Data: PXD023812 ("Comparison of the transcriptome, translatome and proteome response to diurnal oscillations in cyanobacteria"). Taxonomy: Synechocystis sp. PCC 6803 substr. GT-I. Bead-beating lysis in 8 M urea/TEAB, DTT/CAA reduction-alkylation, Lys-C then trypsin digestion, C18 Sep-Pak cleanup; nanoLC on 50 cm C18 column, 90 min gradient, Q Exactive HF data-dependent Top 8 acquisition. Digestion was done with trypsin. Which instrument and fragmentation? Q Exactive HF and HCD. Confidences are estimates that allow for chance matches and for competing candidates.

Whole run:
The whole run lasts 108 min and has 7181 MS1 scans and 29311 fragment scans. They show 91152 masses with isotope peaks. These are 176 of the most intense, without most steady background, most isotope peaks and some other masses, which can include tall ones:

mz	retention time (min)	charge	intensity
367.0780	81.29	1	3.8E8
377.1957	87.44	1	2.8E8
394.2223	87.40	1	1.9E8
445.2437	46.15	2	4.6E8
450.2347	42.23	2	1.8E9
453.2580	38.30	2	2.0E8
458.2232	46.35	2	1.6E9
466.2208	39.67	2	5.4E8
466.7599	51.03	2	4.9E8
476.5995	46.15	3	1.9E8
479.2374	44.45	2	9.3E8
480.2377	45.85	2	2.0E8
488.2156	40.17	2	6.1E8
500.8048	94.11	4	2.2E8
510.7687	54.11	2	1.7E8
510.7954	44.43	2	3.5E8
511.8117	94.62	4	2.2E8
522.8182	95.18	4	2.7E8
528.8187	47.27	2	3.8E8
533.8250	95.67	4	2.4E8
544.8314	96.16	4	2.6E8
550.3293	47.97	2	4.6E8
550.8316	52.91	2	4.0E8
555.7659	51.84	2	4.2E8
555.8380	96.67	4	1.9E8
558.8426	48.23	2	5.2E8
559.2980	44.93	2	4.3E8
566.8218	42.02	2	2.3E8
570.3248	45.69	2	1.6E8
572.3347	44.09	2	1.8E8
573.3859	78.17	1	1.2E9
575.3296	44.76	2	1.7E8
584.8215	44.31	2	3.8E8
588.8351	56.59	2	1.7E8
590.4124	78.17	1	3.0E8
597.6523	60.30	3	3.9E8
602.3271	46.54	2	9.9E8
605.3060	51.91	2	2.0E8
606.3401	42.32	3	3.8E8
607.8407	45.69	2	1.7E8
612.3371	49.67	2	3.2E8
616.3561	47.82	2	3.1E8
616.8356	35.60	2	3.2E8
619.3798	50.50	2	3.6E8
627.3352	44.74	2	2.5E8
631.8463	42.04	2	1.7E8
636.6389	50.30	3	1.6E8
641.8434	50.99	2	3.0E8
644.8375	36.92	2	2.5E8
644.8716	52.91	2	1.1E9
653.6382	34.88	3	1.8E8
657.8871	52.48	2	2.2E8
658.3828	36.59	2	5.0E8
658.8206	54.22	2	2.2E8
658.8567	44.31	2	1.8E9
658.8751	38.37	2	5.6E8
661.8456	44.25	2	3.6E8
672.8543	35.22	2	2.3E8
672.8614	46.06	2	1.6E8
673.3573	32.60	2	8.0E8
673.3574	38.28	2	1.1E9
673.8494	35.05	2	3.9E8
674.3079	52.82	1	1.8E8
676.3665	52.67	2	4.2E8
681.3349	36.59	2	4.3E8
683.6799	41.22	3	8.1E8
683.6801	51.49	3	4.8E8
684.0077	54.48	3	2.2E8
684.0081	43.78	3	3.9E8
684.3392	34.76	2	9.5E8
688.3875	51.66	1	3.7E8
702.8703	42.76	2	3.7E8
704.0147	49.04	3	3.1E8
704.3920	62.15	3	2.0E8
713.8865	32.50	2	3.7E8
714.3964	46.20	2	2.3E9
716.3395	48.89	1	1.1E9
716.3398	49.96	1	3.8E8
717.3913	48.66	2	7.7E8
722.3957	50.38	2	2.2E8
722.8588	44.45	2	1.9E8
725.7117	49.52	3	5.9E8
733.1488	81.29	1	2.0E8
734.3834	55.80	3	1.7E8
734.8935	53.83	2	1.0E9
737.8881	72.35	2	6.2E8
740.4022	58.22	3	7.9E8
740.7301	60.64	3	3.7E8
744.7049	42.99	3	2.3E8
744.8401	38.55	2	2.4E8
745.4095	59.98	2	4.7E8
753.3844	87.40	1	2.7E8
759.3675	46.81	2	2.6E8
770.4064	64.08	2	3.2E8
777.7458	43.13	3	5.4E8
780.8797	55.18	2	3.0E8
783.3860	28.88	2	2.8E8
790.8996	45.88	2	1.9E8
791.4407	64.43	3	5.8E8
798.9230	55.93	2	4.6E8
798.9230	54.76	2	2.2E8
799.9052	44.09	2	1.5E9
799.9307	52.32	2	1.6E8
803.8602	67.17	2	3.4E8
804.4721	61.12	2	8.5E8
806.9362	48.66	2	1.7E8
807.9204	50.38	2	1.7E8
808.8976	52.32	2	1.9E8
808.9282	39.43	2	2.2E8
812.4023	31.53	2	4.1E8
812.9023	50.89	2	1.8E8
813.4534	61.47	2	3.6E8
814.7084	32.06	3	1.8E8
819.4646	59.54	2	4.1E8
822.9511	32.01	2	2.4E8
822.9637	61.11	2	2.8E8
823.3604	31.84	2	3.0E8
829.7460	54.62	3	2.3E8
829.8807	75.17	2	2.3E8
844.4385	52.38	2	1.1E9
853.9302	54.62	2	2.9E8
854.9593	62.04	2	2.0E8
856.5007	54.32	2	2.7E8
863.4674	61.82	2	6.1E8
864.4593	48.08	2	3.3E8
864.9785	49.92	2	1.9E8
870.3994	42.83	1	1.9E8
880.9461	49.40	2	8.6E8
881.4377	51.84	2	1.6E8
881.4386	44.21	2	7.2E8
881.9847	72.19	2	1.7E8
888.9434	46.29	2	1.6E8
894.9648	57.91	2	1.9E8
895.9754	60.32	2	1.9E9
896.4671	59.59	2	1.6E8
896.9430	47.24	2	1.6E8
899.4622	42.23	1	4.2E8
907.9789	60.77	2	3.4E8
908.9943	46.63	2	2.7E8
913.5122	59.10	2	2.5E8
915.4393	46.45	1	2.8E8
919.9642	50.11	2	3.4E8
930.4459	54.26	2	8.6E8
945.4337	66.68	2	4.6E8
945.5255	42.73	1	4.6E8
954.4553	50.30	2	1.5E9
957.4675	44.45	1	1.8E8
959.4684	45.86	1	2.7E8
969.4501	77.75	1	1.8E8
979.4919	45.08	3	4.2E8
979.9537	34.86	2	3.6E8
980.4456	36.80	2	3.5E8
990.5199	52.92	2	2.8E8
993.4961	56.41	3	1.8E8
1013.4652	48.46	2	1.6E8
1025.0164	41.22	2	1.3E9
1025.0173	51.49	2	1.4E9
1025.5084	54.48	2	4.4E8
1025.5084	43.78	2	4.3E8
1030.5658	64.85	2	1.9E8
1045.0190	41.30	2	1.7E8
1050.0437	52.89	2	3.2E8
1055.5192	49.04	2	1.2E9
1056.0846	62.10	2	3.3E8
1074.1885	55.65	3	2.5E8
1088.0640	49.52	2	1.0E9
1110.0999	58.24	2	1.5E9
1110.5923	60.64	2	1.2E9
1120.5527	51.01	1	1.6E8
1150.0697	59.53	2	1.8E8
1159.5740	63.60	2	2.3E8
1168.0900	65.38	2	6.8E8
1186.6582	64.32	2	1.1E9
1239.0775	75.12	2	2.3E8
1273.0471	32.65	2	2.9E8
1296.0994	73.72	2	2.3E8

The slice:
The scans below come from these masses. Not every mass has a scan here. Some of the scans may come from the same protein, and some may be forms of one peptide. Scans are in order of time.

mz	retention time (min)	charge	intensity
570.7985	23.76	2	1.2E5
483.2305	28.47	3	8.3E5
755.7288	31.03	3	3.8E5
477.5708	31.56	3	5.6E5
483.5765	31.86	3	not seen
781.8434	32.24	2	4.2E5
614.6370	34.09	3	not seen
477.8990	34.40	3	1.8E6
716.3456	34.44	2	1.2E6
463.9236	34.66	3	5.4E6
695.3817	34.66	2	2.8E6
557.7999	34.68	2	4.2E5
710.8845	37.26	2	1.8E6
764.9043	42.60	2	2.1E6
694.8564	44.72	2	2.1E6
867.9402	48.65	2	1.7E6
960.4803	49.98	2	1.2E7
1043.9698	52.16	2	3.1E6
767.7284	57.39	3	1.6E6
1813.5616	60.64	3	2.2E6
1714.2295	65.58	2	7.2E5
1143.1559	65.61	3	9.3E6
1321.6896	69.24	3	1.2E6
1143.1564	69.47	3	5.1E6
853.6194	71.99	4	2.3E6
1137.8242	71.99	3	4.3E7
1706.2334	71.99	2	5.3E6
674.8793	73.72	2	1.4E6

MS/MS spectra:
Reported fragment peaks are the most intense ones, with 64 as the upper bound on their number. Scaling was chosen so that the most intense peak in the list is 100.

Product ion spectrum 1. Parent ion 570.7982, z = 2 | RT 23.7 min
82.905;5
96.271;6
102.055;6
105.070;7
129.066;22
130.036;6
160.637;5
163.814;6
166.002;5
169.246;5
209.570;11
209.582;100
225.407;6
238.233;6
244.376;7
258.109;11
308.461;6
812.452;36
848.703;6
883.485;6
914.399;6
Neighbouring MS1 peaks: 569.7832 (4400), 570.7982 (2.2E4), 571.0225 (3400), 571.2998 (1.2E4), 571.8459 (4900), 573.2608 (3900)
What it could be:
  GAEAPGVSEPVK - 90%
Protein: Peroxiredoxin sll1621 (sll1621, P73728)
Explained peaks: 102.055 is E immonium, 129.066 is b2, 258.109 is b3, 812.452 is y8, 883.485 is y9

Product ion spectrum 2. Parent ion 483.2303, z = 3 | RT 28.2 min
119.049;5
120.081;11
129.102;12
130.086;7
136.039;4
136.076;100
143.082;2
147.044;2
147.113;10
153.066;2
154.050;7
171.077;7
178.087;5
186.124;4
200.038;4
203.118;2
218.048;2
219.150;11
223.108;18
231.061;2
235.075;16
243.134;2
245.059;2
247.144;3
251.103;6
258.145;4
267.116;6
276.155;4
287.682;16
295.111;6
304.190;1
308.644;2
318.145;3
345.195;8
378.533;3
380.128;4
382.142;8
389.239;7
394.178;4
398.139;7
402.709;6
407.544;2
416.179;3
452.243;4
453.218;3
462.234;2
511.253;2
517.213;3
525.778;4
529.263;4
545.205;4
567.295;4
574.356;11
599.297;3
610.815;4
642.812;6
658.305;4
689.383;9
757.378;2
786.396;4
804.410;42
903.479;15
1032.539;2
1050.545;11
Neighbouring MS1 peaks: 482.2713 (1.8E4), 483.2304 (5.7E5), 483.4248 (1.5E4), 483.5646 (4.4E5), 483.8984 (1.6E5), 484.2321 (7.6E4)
What it could be:
  YSM[Oxidation]FVN[Deamidated]DGKIEK - 99%
Protein: Peroxiredoxin sll1621 (sll1621, P73728)
Explained peaks: 120.081 is F immonium, 129.102 is y1-H2O, 130.086 is y1-NH3, 136.076 is Y immonium, 147.113 is y1, 186.124 is int(GK), 219.150 is int(FV-CO), 223.108 is a2, 231.061 is int(N[Deamidated]D), 235.075 is int(SM[Oxidation]), 243.134 is int(IE), 247.144 is int(FV), 251.103 is b2, 258.145 is y2-H2O, 267.116 is int(M[Oxidation]F-CO), 276.155 is y2, 287.682 is y5^2, 295.111 is int(M[Oxidation]F), 345.195 is y6^2, 380.128 is b3-H2O, 382.142 is int(SM[Oxidation]F), 389.239 is y3, 394.178 is int(M[Oxidation]FV), 398.139 is b3, 402.709 is y7^2, 416.179 is int(N[Deamidated]DGK), 452.243 is y8^2, 517.213 is a4, 525.778 is y9^2, 545.205 is b4, 567.295 is y10-CH4SO^2, 574.356 is y5, 599.297 is y10^2, 610.815 is y11-CH4SO^2, 642.812 is y11^2, 689.383 is y6, 786.396 is y7-H2O, 804.410 is y7, 903.479 is y8, 1032.539 is y9-H2O, 1050.545 is y9

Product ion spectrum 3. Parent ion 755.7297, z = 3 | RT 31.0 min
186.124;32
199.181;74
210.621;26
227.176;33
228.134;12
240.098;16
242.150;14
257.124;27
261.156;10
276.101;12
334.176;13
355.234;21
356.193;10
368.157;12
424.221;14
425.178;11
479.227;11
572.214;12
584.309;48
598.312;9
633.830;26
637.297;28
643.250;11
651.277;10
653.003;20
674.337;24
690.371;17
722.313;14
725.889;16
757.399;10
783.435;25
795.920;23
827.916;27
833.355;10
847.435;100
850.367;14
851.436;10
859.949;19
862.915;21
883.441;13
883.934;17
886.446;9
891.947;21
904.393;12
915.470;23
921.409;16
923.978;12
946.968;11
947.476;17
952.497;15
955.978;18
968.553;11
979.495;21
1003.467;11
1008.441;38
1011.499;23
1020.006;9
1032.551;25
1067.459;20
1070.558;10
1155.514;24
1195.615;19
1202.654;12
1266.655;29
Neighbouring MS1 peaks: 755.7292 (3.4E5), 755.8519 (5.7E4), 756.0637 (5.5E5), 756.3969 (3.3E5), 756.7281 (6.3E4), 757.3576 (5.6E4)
What it could be:
  LLQQQGM[Oxidation]AIAYGKPIGTAM[Oxidation]NK - 99%
Protein: Uncharacterized protein slr0039 (slr0039, Q55458)
Explained peaks: 186.124 is int(GK), 199.181 is a2, 227.176 is b2, 242.150 is int(LQ), 257.124 is int(QQ), 261.156 is y2, 276.101 is int(GM[Oxidation]A), 355.234 is b3, 424.221 is y8^2, 479.227 is y4, 598.312 is y11^2, 633.830 is y12^2, 637.297 is y6, 690.371 is y13^2, 725.889 is y14^2, 783.435 is y8-CH4SO, 795.920 is y16-CH4SO^2, 827.916 is y16^2, 847.435 is y8, 859.949 is y17-CH4SO^2, 883.441 is y17-NH3^2, 886.446 is b8, 891.947 is y17^2, 923.978 is y18-CH4SO^2, 946.968 is y18-H2O^2, 947.476 is y18-H2O^2+i, 955.978 is y18^2, 968.553 is y10-CH4SO, 1011.499 is y19-NH3^2, 1020.006 is y19^2, 1032.551 is y10, 1070.558 is b10, 1195.615 is y11, 1202.654 is y12-CH4SO, 1266.655 is y12
Probably co-isolated: LNQFSAQASEEMR, 2+, precursor 755.85. Ions: 228.134 is b2, 356.193 is b3, 651.277 is y5, 722.313 is y6, 850.367 is y7, 921.409 is y8, 1008.441 is y9, 1155.514 is y10

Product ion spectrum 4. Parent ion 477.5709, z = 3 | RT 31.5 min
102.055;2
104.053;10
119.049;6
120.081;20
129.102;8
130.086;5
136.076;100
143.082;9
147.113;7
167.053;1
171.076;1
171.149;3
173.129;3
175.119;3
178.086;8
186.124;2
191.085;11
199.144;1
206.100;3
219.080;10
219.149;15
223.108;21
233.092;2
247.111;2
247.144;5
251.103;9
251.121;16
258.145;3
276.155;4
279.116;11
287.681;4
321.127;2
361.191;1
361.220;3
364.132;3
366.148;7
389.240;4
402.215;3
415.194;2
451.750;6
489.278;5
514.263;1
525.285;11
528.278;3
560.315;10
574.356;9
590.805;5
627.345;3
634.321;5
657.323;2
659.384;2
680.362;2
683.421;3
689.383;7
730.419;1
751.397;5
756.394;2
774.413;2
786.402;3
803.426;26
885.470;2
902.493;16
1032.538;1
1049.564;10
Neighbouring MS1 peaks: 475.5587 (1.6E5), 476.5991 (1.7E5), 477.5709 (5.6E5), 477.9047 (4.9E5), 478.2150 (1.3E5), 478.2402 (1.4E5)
Compared with scan 2, this peptide measures about 16.98 Da lighter. Recurring here: that scan's b2, y1, y2, y3, y5, y5^2 and y6. Shifted by that mass, divided by the ion's charge: that scan's y10^2 to 590.805, y11^2 to 634.321.
What it could be:
  YSMFVNDGKIEK - 99%
Protein: Peroxiredoxin sll1621 (sll1621, P73728)
Explained peaks: 102.055 is E immonium, 104.053 is M immonium, 120.081 is F immonium, 129.102 is y1-H2O, 130.086 is y1-NH3, 136.076 is Y immonium, 147.113 is y1, 186.124 is int(GK), 191.085 is int(SM-CO), 219.080 is int(SM), 219.149 is int(FV-CO), 223.108 is a2, 233.092 is b2-H2O, 247.144 is int(FV), 251.103 is b2, 251.121 is int(MF-CO), 258.145 is y2-H2O, 276.155 is y2, 279.116 is int(MF), 287.681 is y5^2, 364.132 is b3-H2O, 366.148 is int(SMF), 389.240 is y3, 402.215 is y7^2, 415.194 is int(NDGK), 451.750 is y8^2, 525.285 is y9^2, 574.356 is y5, 590.805 is y10^2, 634.321 is y11^2, 689.383 is y6, 786.402 is y7-NH3, 803.426 is y7, 885.470 is y8-NH3, 902.493 is y8, 1032.538 is y9-NH3, 1049.564 is y9
Probably co-isolated: SLGTPIEAVAQSVR, 3+, precursor 476.60. Ions: 175.119 is y1, 361.220 is y3, 489.278 is y4, 560.315 is y5, 659.384 is y6, 730.419 is y7

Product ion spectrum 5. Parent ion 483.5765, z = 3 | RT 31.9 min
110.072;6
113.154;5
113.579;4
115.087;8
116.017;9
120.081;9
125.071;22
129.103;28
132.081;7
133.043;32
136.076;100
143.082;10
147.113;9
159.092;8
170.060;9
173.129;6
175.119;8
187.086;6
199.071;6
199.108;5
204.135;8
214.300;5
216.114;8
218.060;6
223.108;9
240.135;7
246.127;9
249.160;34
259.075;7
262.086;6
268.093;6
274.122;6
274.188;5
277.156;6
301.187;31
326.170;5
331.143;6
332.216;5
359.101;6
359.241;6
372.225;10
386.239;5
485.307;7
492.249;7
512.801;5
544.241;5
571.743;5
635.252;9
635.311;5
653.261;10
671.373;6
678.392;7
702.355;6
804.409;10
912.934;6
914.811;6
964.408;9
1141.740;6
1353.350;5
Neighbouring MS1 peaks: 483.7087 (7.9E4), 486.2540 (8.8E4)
What it could be:
  WEHPEVGEIAPGK - 99%
Protein: Slr1102 protein (slr1102, P72746)
Explained peaks: 110.072 is H immonium, 129.103 is y1-H2O, 147.113 is y1, 159.092 is W immonium, 204.135 is y2, 301.187 is y3, 331.143 is b5-H2O^2, 372.225 is y4, 485.307 is y5, 671.373 is y7, 964.408 is b8

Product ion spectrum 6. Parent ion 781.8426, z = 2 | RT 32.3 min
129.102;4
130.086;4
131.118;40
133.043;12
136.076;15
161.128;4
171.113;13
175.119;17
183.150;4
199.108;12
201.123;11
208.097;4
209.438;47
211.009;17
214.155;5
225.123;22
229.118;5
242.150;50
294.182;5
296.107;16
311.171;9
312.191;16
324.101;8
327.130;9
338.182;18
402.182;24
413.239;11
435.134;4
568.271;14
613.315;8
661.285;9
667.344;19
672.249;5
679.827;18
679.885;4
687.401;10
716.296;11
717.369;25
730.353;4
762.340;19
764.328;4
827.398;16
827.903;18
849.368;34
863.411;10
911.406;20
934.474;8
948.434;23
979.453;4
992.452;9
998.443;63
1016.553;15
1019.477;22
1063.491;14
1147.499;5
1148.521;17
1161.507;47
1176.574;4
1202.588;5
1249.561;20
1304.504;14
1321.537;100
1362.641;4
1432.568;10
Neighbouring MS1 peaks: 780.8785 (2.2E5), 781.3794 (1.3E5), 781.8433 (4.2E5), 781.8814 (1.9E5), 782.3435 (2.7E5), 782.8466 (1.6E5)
What it could be:
  LQC[Carbamidomethyl]YSEDVTEYR - 99%
Protein: Slr1102 protein (slr1102, P72746)
Explained peaks: 133.043 is C(cam) immonium, 136.076 is Y immonium, 175.119 is y1, 201.123 is int(VT), 214.155 is a2, 225.123 is b2-NH3, 242.150 is b2, 296.107 is int(C[Carbamidomethyl]Y-CO), 324.101 is int(C[Carbamidomethyl]Y), 338.182 is y2, 402.182 is b3, 568.271 is y4, 667.344 is y5, 716.296 is y11-H2O^2, 911.406 is y7, 998.443 is y8, 1161.507 is y9, 1304.504 is y10-NH3, 1321.537 is y10, 1432.568 is y11-NH3

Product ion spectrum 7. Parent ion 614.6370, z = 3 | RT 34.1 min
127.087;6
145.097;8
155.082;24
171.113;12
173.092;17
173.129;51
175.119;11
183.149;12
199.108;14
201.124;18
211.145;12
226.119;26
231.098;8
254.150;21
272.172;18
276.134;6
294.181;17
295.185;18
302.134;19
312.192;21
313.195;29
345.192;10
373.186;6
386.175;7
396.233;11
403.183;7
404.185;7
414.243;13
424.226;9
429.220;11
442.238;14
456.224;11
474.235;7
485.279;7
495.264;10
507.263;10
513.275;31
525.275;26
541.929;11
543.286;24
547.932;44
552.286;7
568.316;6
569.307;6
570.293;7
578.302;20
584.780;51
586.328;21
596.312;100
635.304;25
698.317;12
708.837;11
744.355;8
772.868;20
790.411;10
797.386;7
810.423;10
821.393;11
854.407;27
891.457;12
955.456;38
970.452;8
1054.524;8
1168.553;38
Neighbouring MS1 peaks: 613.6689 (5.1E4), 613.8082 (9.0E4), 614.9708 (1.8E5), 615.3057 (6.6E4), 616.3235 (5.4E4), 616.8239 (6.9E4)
What it could be:
  SLPGAFTPTC[Carbamidomethyl]SSNHLPR - 99%
Protein: Peroxiredoxin sll1621 (sll1621, P73728)
Explained peaks: 173.129 is a2, 175.119 is y1, 201.124 is b2, 226.119 is int(PGA), 272.172 is y2, 276.134 is int(GAF), 373.186 is int(PGAF), 474.235 is int(PGAFT), 547.932 is y15^3, 584.780 is y10^2, 635.304 is y11^2, 708.837 is y12^2, 744.355 is y13^2, 772.868 is y14^2, 810.423 is y7, 821.393 is y15^2, 970.452 is y8, 1168.553 is y10

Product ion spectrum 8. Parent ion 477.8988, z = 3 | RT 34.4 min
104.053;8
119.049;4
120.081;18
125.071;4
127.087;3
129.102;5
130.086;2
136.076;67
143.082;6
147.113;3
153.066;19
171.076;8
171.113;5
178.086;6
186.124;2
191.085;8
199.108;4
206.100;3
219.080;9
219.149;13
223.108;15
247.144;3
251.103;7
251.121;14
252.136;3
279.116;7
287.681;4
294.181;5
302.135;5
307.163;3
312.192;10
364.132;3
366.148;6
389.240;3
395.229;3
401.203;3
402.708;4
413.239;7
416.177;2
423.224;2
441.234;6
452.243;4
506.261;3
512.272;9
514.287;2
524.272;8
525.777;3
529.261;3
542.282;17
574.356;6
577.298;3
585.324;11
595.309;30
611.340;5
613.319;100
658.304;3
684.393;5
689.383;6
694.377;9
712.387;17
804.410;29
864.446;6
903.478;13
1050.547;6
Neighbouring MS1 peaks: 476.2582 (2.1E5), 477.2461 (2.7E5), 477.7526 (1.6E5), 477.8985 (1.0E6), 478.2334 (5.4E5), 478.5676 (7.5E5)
Against scan 4, the neutral mass is about 0.98 Da heavier. The peaks in common include scan 4's b2, y1, y3, y5, y5^2 and y6. Moved by the same mass, divided by the ion's charge: that scan's y7 to 804.410, y7^2 to 402.708, y8 to 903.478, y8^2 to 452.243, y9 to 1050.547.
What it could be:
  YSMFVN[Deamidated]DGKIEK - 99%
Protein: Peroxiredoxin sll1621 (sll1621, P73728)
Explained peaks: 104.053 is M immonium, 120.081 is F immonium, 129.102 is y1-H2O, 130.086 is y1-NH3, 136.076 is Y immonium, 147.113 is y1, 223.108 is a2, 251.103 is b2, 287.681 is y5^2, 364.132 is b3-H2O, 366.148 is int(SMF), 389.240 is y3, 402.708 is y7^2, 416.177 is int(N[Deamidated]DGK), 452.243 is y8^2, 525.777 is y9^2, 574.356 is y5, 689.383 is y6, 804.410 is y7, 903.478 is y8, 1050.547 is y9

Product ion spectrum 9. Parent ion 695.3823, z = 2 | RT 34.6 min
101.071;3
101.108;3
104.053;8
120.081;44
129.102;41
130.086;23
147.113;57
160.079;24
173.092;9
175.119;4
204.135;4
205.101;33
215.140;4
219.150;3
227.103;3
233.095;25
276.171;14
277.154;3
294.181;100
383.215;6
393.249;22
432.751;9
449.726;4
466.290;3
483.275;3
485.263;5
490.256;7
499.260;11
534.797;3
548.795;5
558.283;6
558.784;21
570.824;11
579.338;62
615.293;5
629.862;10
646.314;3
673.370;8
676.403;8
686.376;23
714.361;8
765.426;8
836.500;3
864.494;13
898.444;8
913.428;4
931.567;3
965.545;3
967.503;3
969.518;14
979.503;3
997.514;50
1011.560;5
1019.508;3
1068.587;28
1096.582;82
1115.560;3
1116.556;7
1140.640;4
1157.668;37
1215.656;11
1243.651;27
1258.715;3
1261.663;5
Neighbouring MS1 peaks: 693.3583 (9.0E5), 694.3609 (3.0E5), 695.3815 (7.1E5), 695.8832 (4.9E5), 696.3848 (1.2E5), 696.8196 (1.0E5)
What it could be:
  MTPERVPSVVFK - 99%
Protein: Peroxiredoxin sll1621 (sll1621, P73728)
Explained peaks: 101.108 is K immonium, 104.053 is M immonium, 120.081 is F immonium, 129.102 is y1-H2O, 130.086 is y1-NH3, 147.113 is y1, 205.101 is a2, 227.103 is int(PE), 233.095 is b2, 276.171 is y2-H2O, 277.154 is y2-NH3, 294.181 is y2, 393.249 is y3, 449.726 is b8^2, 466.290 is y8^2, 490.256 is b9-H2O^2, 499.260 is b9^2, 548.795 is b10^2, 570.824 is y10-NH3^2, 579.338 is y10^2, 615.293 is b5, 629.862 is y11^2, 676.403 is y6, 686.376 is prec-H2O^2, 714.361 is b6, 898.444 is b8, 931.567 is y8, 969.518 is a9, 979.503 is b9-H2O, 997.514 is b9, 1068.587 is a10, 1096.582 is b10, 1140.640 is y10-NH3, 1157.668 is y10, 1215.656 is a11, 1243.651 is b11, 1258.715 is y11

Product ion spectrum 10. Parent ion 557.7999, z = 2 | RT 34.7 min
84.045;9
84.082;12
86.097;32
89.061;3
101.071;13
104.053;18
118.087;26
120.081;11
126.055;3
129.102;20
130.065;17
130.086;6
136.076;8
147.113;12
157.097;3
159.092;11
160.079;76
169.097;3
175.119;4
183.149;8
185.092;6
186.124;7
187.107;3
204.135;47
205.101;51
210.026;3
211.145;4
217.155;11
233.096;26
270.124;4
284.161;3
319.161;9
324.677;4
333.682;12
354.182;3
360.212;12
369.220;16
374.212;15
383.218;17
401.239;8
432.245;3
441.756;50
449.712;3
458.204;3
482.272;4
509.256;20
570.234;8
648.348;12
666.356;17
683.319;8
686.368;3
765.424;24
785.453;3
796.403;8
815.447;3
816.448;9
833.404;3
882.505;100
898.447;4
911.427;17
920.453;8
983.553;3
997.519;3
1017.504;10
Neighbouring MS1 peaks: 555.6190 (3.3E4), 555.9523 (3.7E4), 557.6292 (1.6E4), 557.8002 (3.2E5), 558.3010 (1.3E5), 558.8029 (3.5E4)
Compared with scan 9, the neutral mass is about 275.16 Da lighter. The two peak together, so the shorter may have broken off the longer in the ion source. The peaks in common include that scan's b2, b8 and b9. Moved by the same mass, divided by the ion's charge: scan 9's y3 to 118.087 (y1 here), y6 to 401.239 (y4 here), y10 to 882.505 (y8 here), y10^2 to 441.756 (y8^2 here), y11 to 983.553 (y9 here).
What it could be:
  MTPERVPSVV - 99%
Protein: Peroxiredoxin sll1621 (sll1621, P73728)
Explained peaks: 84.045 is E-H2O immonium, 104.053 is M immonium, 118.087 is y1, 205.101 is a2, 217.155 is y2, 233.096 is b2, 284.161 is int(VPS), 401.239 is y4, 441.756 is y8^2, 482.272 is int(PERV), 666.356 is int(PERVPS), 785.453 is y7, 882.505 is y8, 898.447 is b8, 983.553 is y9, 997.519 is b9

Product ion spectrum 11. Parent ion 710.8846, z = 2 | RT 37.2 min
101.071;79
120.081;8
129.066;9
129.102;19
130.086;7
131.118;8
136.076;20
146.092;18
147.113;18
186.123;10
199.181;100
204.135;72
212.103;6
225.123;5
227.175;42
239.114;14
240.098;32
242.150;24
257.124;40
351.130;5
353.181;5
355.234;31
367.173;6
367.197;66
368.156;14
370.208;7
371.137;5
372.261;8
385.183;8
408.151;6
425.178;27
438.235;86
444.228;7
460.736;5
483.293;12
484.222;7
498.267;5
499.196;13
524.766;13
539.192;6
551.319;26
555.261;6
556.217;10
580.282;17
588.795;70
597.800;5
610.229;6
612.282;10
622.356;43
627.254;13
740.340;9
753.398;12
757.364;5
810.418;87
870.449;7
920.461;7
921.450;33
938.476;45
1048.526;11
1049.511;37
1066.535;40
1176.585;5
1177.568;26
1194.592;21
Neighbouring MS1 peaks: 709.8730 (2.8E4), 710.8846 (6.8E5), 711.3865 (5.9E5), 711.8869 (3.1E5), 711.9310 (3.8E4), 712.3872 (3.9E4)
Compared with scan 3, the neutral mass is about 844.41 Da lighter. Shared peaks include that scan's b2 and b3. Shifted by that mass, divided by the ion's charge: scan 3's y19^2 to 597.800 (y11^2 here).
What it could be:
  LLQQQGMAIAYGK - 99%
Protein: Uncharacterized protein slr0039 (slr0039, Q55458)
Explained peaks: 101.071 is Q immonium, 129.102 is y1-H2O, 130.086 is y1-NH3, 136.076 is Y immonium, 147.113 is y1, 186.123 is y2-H2O, 199.181 is a2, 204.135 is y2, 227.175 is b2, 242.150 is int(LQ), 257.124 is int(QQ), 355.234 is b3, 367.197 is y3, 370.208 is int(LQQ), 385.183 is int(QQQ), 438.235 is y4, 483.293 is b4, 498.267 is int(LQQQ), 551.319 is y5, 597.800 is y11^2, 622.356 is y6, 753.398 is y7, 810.418 is y8, 870.449 is b8, 921.450 is y9-NH3, 938.476 is y9, 1049.511 is y10-NH3, 1066.535 is y10, 1177.568 is y11-NH3, 1194.592 is y11

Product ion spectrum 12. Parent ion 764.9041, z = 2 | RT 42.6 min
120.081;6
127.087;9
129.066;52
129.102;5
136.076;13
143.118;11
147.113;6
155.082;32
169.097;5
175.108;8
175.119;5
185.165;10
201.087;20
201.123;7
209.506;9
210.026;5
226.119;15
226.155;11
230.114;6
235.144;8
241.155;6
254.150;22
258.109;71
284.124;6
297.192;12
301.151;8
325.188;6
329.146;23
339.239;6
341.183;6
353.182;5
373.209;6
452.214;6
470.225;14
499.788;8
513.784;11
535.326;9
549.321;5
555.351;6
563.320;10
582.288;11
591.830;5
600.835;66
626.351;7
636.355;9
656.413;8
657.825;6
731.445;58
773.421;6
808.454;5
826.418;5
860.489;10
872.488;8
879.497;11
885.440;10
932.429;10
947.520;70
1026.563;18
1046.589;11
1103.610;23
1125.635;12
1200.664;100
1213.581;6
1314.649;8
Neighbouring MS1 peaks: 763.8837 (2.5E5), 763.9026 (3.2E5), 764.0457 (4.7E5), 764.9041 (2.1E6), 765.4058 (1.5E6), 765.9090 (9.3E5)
Against scan 1, this peptide measures about 388.21 Da heavier. Recurring here: scan 1's b2 and b3. Shifted by that mass: scan 1's y8 to 1200.664 (y12 here).
What it could be:
  GAEAPGVSEPVK[Methyl]AFVG - 85%
  another sequence or form - 15%
Protein: Peroxiredoxin sll1621 (sll1621, P73728)
Explained peaks: 120.081 is F immonium, 127.087 is int(PG-CO), 129.066 is b2, 155.082 is int(PG), 169.097 is int(AP), 175.108 is y2, 201.087 is int(AE), 226.119 is int(APG), 230.114 is a3, 254.150 is int(PGV), 258.109 is b3, 301.151 is a4, 325.188 is int(APGV), 329.146 is b4, 339.239 is int(PVK[Methyl]), 341.183 is int(PGVS), 470.225 is int(PGVSE), 535.326 is y5, 582.288 is b7, 591.830 is y12-H2O^2, 600.835 is y12^2, 636.355 is y13^2, 656.413 is int(PVK[Methyl]AFV), 731.445 is y7, 860.489 is y8, 947.520 is y9, 1046.589 is y10, 1103.610 is y11, 1200.664 is y12

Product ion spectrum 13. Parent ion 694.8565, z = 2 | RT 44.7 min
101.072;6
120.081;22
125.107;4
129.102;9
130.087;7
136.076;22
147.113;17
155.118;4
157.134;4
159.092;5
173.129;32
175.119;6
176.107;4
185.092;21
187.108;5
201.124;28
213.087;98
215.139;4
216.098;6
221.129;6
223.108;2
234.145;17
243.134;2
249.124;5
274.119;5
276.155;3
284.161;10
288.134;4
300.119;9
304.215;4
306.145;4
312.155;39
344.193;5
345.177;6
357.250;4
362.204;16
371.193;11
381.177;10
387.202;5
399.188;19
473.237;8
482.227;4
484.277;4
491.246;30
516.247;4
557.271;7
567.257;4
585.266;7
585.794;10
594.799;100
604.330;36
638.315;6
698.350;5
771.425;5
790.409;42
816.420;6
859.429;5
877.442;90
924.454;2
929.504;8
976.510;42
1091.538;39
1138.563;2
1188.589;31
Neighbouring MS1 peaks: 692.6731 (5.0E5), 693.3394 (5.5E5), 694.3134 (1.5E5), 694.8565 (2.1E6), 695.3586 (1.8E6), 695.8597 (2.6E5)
What it could be:
  LSPDVSWIEQSK - 99%
Protein: Sll1938 protein (sll1938, P73083)
Explained peaks: 101.072 is Q immonium, 129.102 is y1-H2O, 130.087 is y1-NH3, 147.113 is y1, 159.092 is W immonium, 173.129 is a2, 185.092 is int(SP), 187.108 is int(VS), 201.124 is b2, 213.087 is int(PD), 215.139 is int(IE-CO), 216.098 is int(QS), 234.145 is y2, 243.134 is int(IE), 274.119 is int(SW), 300.119 is int(SPD), 312.155 is int(PDV), 344.193 is y3-H2O, 345.177 is y3-NH3, 362.204 is y3, 371.193 is int(IEQ), 387.202 is int(SWI), 399.188 is int(SPDV), 473.237 is y4-H2O, 491.246 is y4, 516.247 is int(SWIE), 557.271 is int(WIEQ), 585.266 is int(PDVSW), 585.794 is y10-H2O^2, 594.799 is y10^2, 604.330 is y5, 638.315 is y11^2, 698.350 is int(PDVSWI), 790.409 is y6, 859.429 is y7-H2O, 877.442 is y7, 976.510 is y8, 1091.538 is y9, 1188.589 is y10

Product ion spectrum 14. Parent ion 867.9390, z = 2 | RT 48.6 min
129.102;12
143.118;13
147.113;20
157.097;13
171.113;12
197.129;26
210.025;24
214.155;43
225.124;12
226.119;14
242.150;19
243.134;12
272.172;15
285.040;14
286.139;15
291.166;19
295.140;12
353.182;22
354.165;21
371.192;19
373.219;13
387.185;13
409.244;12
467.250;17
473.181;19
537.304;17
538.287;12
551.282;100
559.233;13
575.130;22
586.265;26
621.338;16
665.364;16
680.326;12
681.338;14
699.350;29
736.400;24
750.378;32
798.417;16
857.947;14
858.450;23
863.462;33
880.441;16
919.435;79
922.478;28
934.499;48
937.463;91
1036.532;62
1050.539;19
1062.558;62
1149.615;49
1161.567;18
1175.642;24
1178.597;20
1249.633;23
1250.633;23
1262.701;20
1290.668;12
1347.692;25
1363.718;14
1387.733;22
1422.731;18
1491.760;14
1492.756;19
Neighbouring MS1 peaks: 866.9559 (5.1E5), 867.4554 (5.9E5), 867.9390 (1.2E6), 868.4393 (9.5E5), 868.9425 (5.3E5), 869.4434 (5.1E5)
What it could be:
  SPQC[Carbamidomethyl]LLVGSLEPYSGK - 99%
Protein: Uncharacterized protein slr0039 (slr0039, Q55458)
Explained peaks: 129.102 is y1-H2O, 147.113 is y1, 157.097 is a2, 291.166 is y3, 295.140 is b3-H2O, 387.185 is int(GSLE), 473.181 is b4, 551.282 is y5, 586.265 is b5, 680.326 is y6, 681.338 is b6-H2O, 699.350 is b6, 798.417 is b7, 880.441 is y8, 937.463 is y9, 1036.532 is y10, 1149.615 is y11, 1262.701 is y12, 1422.731 is y13

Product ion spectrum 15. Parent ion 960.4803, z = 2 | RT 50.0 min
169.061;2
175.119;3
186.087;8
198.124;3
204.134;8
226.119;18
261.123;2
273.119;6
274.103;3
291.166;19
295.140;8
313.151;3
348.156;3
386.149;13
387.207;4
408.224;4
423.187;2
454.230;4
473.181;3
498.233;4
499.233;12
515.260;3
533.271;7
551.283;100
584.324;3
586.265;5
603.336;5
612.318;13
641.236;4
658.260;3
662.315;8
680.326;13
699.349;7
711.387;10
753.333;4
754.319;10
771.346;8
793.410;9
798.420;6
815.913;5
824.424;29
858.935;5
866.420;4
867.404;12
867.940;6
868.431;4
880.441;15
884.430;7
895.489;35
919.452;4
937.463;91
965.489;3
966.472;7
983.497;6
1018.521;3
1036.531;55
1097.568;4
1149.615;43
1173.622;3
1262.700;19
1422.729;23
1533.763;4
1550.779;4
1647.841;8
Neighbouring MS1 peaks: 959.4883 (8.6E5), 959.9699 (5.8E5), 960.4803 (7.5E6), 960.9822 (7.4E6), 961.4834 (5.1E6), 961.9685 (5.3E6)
Compared with scan 14, the neutral mass is about 185.08 Da heavier. Recurring here: scan 14's y5, y6, y8, y9, y10, y11, y12 and y13. Shifted by that mass: that scan's b4 to 658.260 (b6 here), b5 to 771.346 (b7 here), b6 to 884.430 (b8 here), b7 to 983.497 (b9 here).
What it could be:
  ANSPQC[Carbamidomethyl]LLVGSLEPYSGK - 99%
Protein: Uncharacterized protein slr0039 (slr0039, Q55458)
Explained peaks: 169.061 is b2-NH3, 186.087 is b2, 198.124 is int(PQ-CO), 204.134 is y2, 226.119 is int(PQ), 261.123 is int(PY), 273.119 is b3, 291.166 is y3, 295.140 is int(SPQ-H2O), 313.151 is int(SPQ), 348.156 is int(PYS), 386.149 is int(PQC[Carbamidomethyl]), 387.207 is int(C[Carbamidomethyl]LL), 454.230 is y4, 473.181 is int(SPQC[Carbamidomethyl]), 498.233 is b5, 499.233 is int(PQC[Carbamidomethyl]L), 533.271 is y5-H2O, 551.283 is y5, 612.318 is int(PQC[Carbamidomethyl]LL), 641.236 is b6-NH3, 658.260 is b6, 662.315 is y6-H2O, 680.326 is y6, 711.387 is int(PQC[Carbamidomethyl]LLV), 753.333 is b7-H2O, 754.319 is b7-NH3, 771.346 is b7, 793.410 is y7, 815.913 is y15-NH3^2, 824.424 is y15^2, 858.935 is y16-H2O^2, 866.420 is b8-H2O, 867.404 is b8-NH3, 867.940 is y16^2, 880.441 is y8, 884.430 is b8, 919.452 is y9-H2O, 937.463 is y9, 965.489 is b9-H2O, 966.472 is b9-NH3, 983.497 is b9, 1018.521 is y10-H2O, 1036.531 is y10, 1149.615 is y11, 1262.700 is y12, 1422.729 is y13, 1533.763 is y14-NH3, 1550.779 is y14, 1647.841 is y15

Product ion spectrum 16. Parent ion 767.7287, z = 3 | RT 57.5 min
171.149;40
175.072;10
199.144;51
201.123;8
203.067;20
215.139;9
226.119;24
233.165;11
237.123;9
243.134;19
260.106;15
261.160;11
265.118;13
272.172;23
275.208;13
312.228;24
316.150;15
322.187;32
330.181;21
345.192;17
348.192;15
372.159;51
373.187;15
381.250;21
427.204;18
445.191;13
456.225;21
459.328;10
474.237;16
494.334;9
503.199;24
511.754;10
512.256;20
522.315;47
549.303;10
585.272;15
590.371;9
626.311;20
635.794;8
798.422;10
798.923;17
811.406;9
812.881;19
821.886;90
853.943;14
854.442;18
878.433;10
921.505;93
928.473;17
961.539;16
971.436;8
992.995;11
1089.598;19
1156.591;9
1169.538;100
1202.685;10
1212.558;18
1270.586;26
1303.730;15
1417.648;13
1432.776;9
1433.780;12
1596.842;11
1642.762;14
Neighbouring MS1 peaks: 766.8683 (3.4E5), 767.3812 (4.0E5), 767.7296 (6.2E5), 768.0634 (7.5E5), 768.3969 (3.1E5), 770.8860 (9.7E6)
What it could be:
  VVLFSLPGAFTPTC[Carbamidomethyl]SSN[Deamidated]HLPR - 95%
Protein: Peroxiredoxin sll1621 (sll1621, P73728)
Explained peaks: 171.149 is a2, 199.144 is b2, 226.119 is int(PGA), 272.172 is y2, 312.228 is b3, 330.181 is int(LFS-H2O), 348.192 is int(LFS), 373.187 is int(PGAF), 474.237 is int(PGAFT), 522.315 is y4, 585.272 is y10^2, 635.794 is y11^2, 811.406 is y7, 812.881 is y15-H2O^2, 821.886 is y15^2, 878.433 is y16^2, 971.436 is y8, 1169.538 is y10, 1270.586 is y11, 1417.648 is y12, 1642.762 is y15

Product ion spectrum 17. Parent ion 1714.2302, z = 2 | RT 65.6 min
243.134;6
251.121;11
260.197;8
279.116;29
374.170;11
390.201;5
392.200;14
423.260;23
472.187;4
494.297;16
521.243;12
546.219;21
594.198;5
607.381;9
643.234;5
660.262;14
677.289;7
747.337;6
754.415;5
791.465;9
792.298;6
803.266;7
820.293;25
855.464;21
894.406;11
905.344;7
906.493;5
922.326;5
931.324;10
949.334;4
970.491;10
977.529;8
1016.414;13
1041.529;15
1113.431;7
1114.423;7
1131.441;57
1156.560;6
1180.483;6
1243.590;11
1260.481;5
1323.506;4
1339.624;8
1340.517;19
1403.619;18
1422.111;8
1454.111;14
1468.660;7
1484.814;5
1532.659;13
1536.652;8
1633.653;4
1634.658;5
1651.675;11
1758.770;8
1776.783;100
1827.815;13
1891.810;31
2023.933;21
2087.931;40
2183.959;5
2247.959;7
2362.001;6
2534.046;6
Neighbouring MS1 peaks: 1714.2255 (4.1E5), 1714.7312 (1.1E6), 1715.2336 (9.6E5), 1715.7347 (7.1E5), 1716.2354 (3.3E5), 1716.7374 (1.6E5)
What it could be:
  MFIEPEFGDNC[Carbamidomethyl]PVDPFEC[Carbamidomethyl]SDADTM[Oxidation]LAYLK - 99%
Protein: Peroxiredoxin sll1621 (sll1621, P73728)
Explained peaks: 243.134 is int(IE), 251.121 is a2, 260.197 is y2, 279.116 is b2, 374.170 is int(PEF), 390.201 is int(FIE), 392.200 is b3, 423.260 is y3, 472.187 is int(C[Carbamidomethyl]PVD), 494.297 is y4, 521.243 is b4, 546.219 is int(PEFGD), 607.381 is y5, 660.262 is int(PEFGDN), 747.337 is b6, 754.415 is y6, 791.465 is y7-CH4SO, 855.464 is y7, 894.406 is b7, 906.493 is y8-CH4SO, 970.491 is y8, 977.529 is y9-CH4SO, 1041.529 is y9, 1156.560 is y10, 1243.590 is y11, 1323.506 is b11-NH3, 1339.624 is y12-CH4SO, 1340.517 is b11, 1403.619 is y12, 1422.111 is y25-CH4SO^2, 1454.111 is y25^2, 1468.660 is y13-CH4SO, 1532.659 is y13, 1536.652 is b13, 1633.653 is b14-H2O, 1634.658 is b14-NH3, 1651.675 is b14, 1758.770 is y15-H2O, 1776.783 is y15, 1827.815 is y16-CH4SO, 1891.810 is y16, 2023.933 is y18-CH4SO, 2087.931 is y18, 2183.959 is y19-CH4SO, 2247.959 is y19, 2362.001 is y20, 2534.046 is y22

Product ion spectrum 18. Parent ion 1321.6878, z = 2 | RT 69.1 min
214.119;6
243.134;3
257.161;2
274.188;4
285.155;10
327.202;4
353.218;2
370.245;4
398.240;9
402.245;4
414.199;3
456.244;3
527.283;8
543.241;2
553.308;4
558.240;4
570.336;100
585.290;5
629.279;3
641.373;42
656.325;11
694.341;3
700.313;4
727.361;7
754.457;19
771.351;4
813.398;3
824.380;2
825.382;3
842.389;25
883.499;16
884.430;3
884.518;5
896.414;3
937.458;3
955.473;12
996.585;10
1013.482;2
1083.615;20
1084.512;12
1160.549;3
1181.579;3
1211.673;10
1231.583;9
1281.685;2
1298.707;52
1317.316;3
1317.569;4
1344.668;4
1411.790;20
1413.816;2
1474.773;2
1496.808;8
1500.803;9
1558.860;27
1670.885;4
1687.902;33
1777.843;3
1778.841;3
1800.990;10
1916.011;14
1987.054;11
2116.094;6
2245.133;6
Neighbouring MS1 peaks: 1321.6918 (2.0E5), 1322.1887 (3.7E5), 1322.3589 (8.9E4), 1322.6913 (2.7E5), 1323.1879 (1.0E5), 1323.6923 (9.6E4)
What it could be:
  AAAALEEADIEFISQSLELAPAQVR - 99%
Protein: Uncharacterized protein slr0039 (slr0039, Q55458)
Explained peaks: 214.119 is b3, 243.134 is int(LE), 257.161 is y2-NH3, 274.188 is y2, 285.155 is b4, 327.202 is int(AAAL), 353.218 is int(LAPA), 370.245 is a5, 398.240 is b5, 402.245 is y3, 527.283 is b6, 553.308 is y5-NH3, 570.336 is y5, 641.373 is y6, 656.325 is b7, 727.361 is b8, 754.457 is y7, 824.380 is b9-H2O, 842.389 is b9, 883.499 is y8, 937.458 is b10-H2O, 955.473 is b10, 996.585 is y9, 1083.615 is y10, 1084.512 is b11, 1211.673 is y11, 1231.583 is b12, 1281.685 is y12-NH3, 1298.707 is y12, 1344.668 is b13, 1411.790 is y13, 1558.860 is y14, 1670.885 is y15-NH3, 1687.902 is y15, 1800.990 is y16, 1916.011 is y17, 1987.054 is y18, 2116.094 is y19, 2245.133 is y20

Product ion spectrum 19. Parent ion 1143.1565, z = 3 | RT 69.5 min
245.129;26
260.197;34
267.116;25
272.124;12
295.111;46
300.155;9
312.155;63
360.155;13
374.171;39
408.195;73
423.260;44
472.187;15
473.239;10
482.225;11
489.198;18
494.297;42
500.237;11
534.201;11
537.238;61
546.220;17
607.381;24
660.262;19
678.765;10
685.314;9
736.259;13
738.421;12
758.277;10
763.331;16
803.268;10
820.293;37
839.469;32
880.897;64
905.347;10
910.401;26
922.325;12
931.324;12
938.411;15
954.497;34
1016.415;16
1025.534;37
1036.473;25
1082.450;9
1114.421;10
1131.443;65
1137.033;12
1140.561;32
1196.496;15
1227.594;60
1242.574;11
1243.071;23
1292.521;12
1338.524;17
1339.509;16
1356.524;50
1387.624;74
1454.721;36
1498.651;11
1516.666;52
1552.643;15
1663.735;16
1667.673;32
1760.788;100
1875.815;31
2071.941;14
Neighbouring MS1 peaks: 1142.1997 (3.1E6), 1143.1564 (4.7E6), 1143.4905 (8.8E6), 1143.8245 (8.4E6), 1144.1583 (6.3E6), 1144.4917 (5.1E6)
Same neutral mass as scan 17, at another charge, but 4 min later. A modification may sit on another residue here, which would move the fragments between the two sites. Shared peaks include scan 17's y2, y3, y4 and y5.
What it could be:
  M[Oxidation]FIEPEFGDNC[Carbamidomethyl]PVDPFEC[Carbamidomethyl]SDADTMLAYLK - 99%
Protein: Peroxiredoxin sll1621 (sll1621, P73728)
Explained peaks: 245.129 is int(PF), 260.197 is y2, 267.116 is a2, 295.111 is b2, 312.155 is int(PVD), 360.155 is int(DPF), 374.171 is int(PEF), 408.195 is b3, 423.260 is y3, 472.187 is int(C[Carbamidomethyl]PVD), 473.239 is b4-CH4SO, 489.198 is int(DPFE), 494.297 is y4, 534.201 is int(PFEC[Carbamidomethyl]), 537.238 is b4, 546.220 is int(PEFGD), 607.381 is y5, 660.262 is int(PEFGDN), 685.314 is y12-H2O^2, 736.259 is int(PFEC[Carbamidomethyl]SD), 738.421 is y6, 763.331 is b6, 839.469 is y7, 880.897 is y15^2, 910.401 is b7, 938.411 is y16^2, 954.497 is y8, 1025.534 is y9, 1036.473 is y18^2, 1082.450 is b9, 1140.561 is y10, 1196.496 is b10, 1227.594 is y11, 1292.521 is b11-CH4SO, 1338.524 is b11-H2O, 1339.509 is b11-NH3, 1356.524 is b11, 1387.624 is y12, 1498.651 is y13-H2O, 1516.666 is y13, 1552.643 is b13, 1663.735 is y14, 1667.673 is b14, 1760.788 is y15, 1875.815 is y16, 2071.941 is y18

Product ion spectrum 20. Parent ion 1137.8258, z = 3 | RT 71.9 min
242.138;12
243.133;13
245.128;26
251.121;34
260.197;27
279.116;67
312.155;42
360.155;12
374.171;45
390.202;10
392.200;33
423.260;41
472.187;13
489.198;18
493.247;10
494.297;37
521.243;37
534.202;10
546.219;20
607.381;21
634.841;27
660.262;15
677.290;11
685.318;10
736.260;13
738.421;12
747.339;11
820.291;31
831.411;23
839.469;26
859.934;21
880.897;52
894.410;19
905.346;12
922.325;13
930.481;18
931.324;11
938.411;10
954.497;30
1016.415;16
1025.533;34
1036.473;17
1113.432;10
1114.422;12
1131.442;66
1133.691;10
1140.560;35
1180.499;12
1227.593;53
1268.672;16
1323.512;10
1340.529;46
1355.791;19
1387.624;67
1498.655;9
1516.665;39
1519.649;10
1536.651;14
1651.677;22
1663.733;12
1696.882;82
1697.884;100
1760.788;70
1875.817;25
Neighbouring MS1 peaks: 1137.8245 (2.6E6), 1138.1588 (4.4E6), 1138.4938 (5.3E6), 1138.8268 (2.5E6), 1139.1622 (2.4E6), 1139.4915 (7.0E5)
Compared with scan 17, this peptide measures about 15.99 Da lighter. The peaks in common include scan 17's b7, b11, b13, b14, y2, y3, y4 and y5. Shifted by that mass: that scan's y6 to 738.421, y7 to 839.469, y8 to 954.497, y9 to 1025.533, y10 to 1140.560.
What it could be:
  MFIEPEFGDNC[Carbamidomethyl]PVDPFEC[Carbamidomethyl]SDADTMLAYLK - 99%
Protein: Peroxiredoxin sll1621 (sll1621, P73728)
Explained peaks: 243.133 is int(IE), 245.128 is int(PF), 251.121 is a2, 260.197 is y2, 279.116 is b2, 312.155 is int(PVD), 360.155 is int(DPF), 374.171 is int(PEF), 390.202 is int(FIE), 392.200 is b3, 423.260 is y3, 472.187 is int(C[Carbamidomethyl]PVD), 489.198 is int(DPFE), 493.247 is a4, 494.297 is y4, 521.243 is b4, 534.202 is int(PFEC[Carbamidomethyl]), 546.219 is int(PEFGD), 607.381 is y5, 660.262 is int(PEFGDN), 685.318 is int(PVDPFE), 736.260 is int(PFEC[Carbamidomethyl]SD), 738.421 is y6, 747.339 is b6, 839.469 is y7, 880.897 is y15^2, 894.410 is b7, 938.411 is y16^2, 954.497 is y8, 1025.533 is y9, 1036.473 is y18^2, 1140.560 is y10, 1180.499 is b10, 1227.593 is y11, 1323.512 is b11-NH3, 1340.529 is b11, 1387.624 is y12, 1498.655 is y13-H2O, 1516.665 is y13, 1536.651 is b13, 1651.677 is b14, 1663.733 is y14, 1760.788 is y15, 1875.817 is y16

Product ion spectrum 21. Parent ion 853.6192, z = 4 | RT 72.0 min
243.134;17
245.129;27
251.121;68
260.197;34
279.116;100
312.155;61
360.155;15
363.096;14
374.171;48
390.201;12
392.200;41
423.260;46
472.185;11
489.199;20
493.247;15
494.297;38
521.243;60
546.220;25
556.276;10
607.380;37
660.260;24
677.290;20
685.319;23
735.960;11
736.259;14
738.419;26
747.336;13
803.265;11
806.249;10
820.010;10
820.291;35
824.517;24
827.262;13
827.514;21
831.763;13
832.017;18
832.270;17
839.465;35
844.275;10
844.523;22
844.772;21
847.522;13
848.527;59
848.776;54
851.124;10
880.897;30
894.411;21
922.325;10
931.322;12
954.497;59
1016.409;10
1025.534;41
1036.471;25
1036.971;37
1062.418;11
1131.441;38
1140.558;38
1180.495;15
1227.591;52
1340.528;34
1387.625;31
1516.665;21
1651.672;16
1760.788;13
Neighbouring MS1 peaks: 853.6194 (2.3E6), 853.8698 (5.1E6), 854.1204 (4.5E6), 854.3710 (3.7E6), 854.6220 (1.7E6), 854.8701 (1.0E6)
The same neutral mass as scan 20, in a different charge state and at about the same time. The peaks in common include that scan's y9, y10, y11, y12, y13, y15, y15^2 and y18^2.
What it could be:
  MFIEPEFGDNC[Carbamidomethyl]PVDPFEC[Carbamidomethyl]SDADTMLAYLK - 99%
Protein: Peroxiredoxin sll1621 (sll1621, P73728)
Explained peaks: 243.134 is int(IE), 245.129 is int(PF), 251.121 is a2, 260.197 is y2, 279.116 is b2, 312.155 is int(PVD), 360.155 is int(DPF), 363.096 is int(C[Carbamidomethyl]SD), 374.171 is int(PEF), 390.201 is int(FIE), 392.200 is b3, 423.260 is y3, 472.185 is int(C[Carbamidomethyl]PVD), 489.199 is int(DPFE), 493.247 is a4, 494.297 is y4, 521.243 is b4, 546.220 is int(PEFGD), 556.276 is int(PVDPF), 607.380 is y5, 660.260 is int(PEFGDN), 685.319 is int(PVDPFE), 736.259 is int(PFEC[Carbamidomethyl]SD), 738.419 is y6, 747.336 is b6, 839.465 is y7, 880.897 is y15^2, 894.411 is b7, 954.497 is y8, 1025.534 is y9, 1036.471 is y18^2, 1036.971 is y18^2+i, 1140.558 is y10, 1180.495 is b10, 1227.591 is y11, 1340.528 is b11, 1387.625 is y12, 1516.665 is y13, 1651.672 is b14, 1760.788 is y15

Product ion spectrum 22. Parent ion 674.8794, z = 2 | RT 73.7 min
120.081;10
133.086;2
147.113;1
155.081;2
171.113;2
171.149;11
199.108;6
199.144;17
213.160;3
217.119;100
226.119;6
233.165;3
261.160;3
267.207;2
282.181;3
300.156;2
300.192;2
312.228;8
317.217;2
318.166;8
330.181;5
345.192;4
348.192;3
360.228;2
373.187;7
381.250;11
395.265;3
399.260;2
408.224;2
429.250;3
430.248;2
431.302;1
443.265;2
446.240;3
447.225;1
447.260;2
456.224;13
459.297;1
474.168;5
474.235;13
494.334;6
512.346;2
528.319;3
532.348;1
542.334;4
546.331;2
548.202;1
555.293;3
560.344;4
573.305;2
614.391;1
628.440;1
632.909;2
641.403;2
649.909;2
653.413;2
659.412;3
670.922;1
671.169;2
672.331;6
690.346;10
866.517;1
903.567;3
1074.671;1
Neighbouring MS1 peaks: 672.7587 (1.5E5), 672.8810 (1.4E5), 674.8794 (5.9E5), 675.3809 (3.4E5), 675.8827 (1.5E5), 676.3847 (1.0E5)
Against scan 16, this peptide measures about 952.42 Da lighter. Shared peaks include that scan's b2 and b3. Shifted by that mass: scan 16's y10 to 217.119 (y2 here), y11 to 318.166 (y3 here), y15 to 690.346 (y7 here).
What it could be:
  VVLFSLPGAFTPT - 99%
Protein: Peroxiredoxin sll1621 (sll1621, P73728)
Explained peaks: 120.081 is F immonium, 155.081 is int(PG), 171.149 is a2, 199.108 is y2-H2O, 199.144 is b2, 213.160 is int(VL), 217.119 is y2, 226.119 is int(PGA), 233.165 is int(LF-CO), 261.160 is int(LF), 300.156 is y3-H2O, 312.228 is b3, 318.166 is y3, 330.181 is int(LFS-H2O), 348.192 is int(LFS), 360.228 is int(VLF), 373.187 is int(PGAF), 431.302 is a4, 447.225 is y4-H2O, 447.260 is int(VLFS), 459.297 is b4, 474.235 is int(PGAFT), 528.319 is b5-H2O, 546.331 is b5, 641.403 is b6-H2O, 659.412 is b6, 672.331 is y7-H2O, 690.346 is y7, 866.517 is b9-H2O

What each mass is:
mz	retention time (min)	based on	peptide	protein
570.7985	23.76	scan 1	GAEAPGVSEPVK	sll1621
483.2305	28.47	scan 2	YSM[Oxidation]FVN[Deamidated]DGKIEK	sll1621
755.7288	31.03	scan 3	LLQQQGM[Oxidation]AIAYGKPIGTAM[Oxidation]NK	slr0039
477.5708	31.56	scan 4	YSMFVNDGKIEK	sll1621
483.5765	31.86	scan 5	WEHPEVGEIAPGK	Slr1102 protein (P72746)
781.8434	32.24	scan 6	LQC[Carbamidomethyl]YSEDVTEYR	Slr1102 protein (P72746)
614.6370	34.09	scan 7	SLPGAFTPTC[Carbamidomethyl]SSNHLPR	sll1621
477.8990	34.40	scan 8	YSMFVN[Deamidated]DGKIEK	sll1621
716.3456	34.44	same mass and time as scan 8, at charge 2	YSMFVN[Deamidated]DGKIEK	sll1621
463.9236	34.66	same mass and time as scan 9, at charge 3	MTPERVPSVVFK	sll1621
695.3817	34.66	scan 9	MTPERVPSVVFK	sll1621
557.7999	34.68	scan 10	MTPERVPSVV	sll1621
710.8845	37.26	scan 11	LLQQQGMAIAYGK	slr0039
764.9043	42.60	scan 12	GAEAPGVSEPVK[Methyl]AFVG	sll1621
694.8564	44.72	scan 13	LSPDVSWIEQSK	Sll1938 protein (P73083)
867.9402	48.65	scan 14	SPQC[Carbamidomethyl]LLVGSLEPYSGK	slr0039
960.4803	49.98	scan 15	ANSPQC[Carbamidomethyl]LLVGSLEPYSGK	slr0039
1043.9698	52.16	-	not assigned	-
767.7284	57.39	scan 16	VVLFSLPGAFTPTC[Carbamidomethyl]SSN[Deamidated]HLPR	sll1621
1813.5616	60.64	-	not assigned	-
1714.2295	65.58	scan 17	MFIEPEFGDNC[Carbamidomethyl]PVDPFEC[Carbamidomethyl]SDADTM[Oxidation]LAYLK	sll1621
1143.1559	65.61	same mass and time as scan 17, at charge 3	MFIEPEFGDNC[Carbamidomethyl]PVDPFEC[Carbamidomethyl]SDADTM[Oxidation]LAYLK	sll1621
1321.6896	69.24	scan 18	AAAALEEADIEFISQSLELAPAQVR	slr0039
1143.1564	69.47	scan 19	M[Oxidation]FIEPEFGDNC[Carbamidomethyl]PVDPFEC[Carbamidomethyl]SDADTMLAYLK	sll1621
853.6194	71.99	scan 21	MFIEPEFGDNC[Carbamidomethyl]PVDPFEC[Carbamidomethyl]SDADTMLAYLK	sll1621
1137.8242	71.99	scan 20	MFIEPEFGDNC[Carbamidomethyl]PVDPFEC[Carbamidomethyl]SDADTMLAYLK	sll1621
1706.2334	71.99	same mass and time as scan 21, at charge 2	MFIEPEFGDNC[Carbamidomethyl]PVDPFEC[Carbamidomethyl]SDADTMLAYLK	sll1621
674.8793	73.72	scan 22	VVLFSLPGAFTPT	sll1621

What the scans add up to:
- Scans 1, 2, 4, 7, 8, 9, 10, 12, 16, 17, 19, 20, 21 and 22: 9 peptides of Peroxiredoxin sll1621 (sll1621, P73728). These scans cover residues 1-12, 42-62 and 133-189 of its 189 residues.
- Scans 3, 11, 14, 15 and 18: 5 peptides of Uncharacterized protein slr0039 (slr0039, Q55458). These scans cover residues 2-19 and 29-74 of its 357 residues.
- Scans 5 and 6: 2 peptides of Slr1102 protein (slr1102, P72746). These scans cover residues 284-295 and 641-653 of its 853 residues.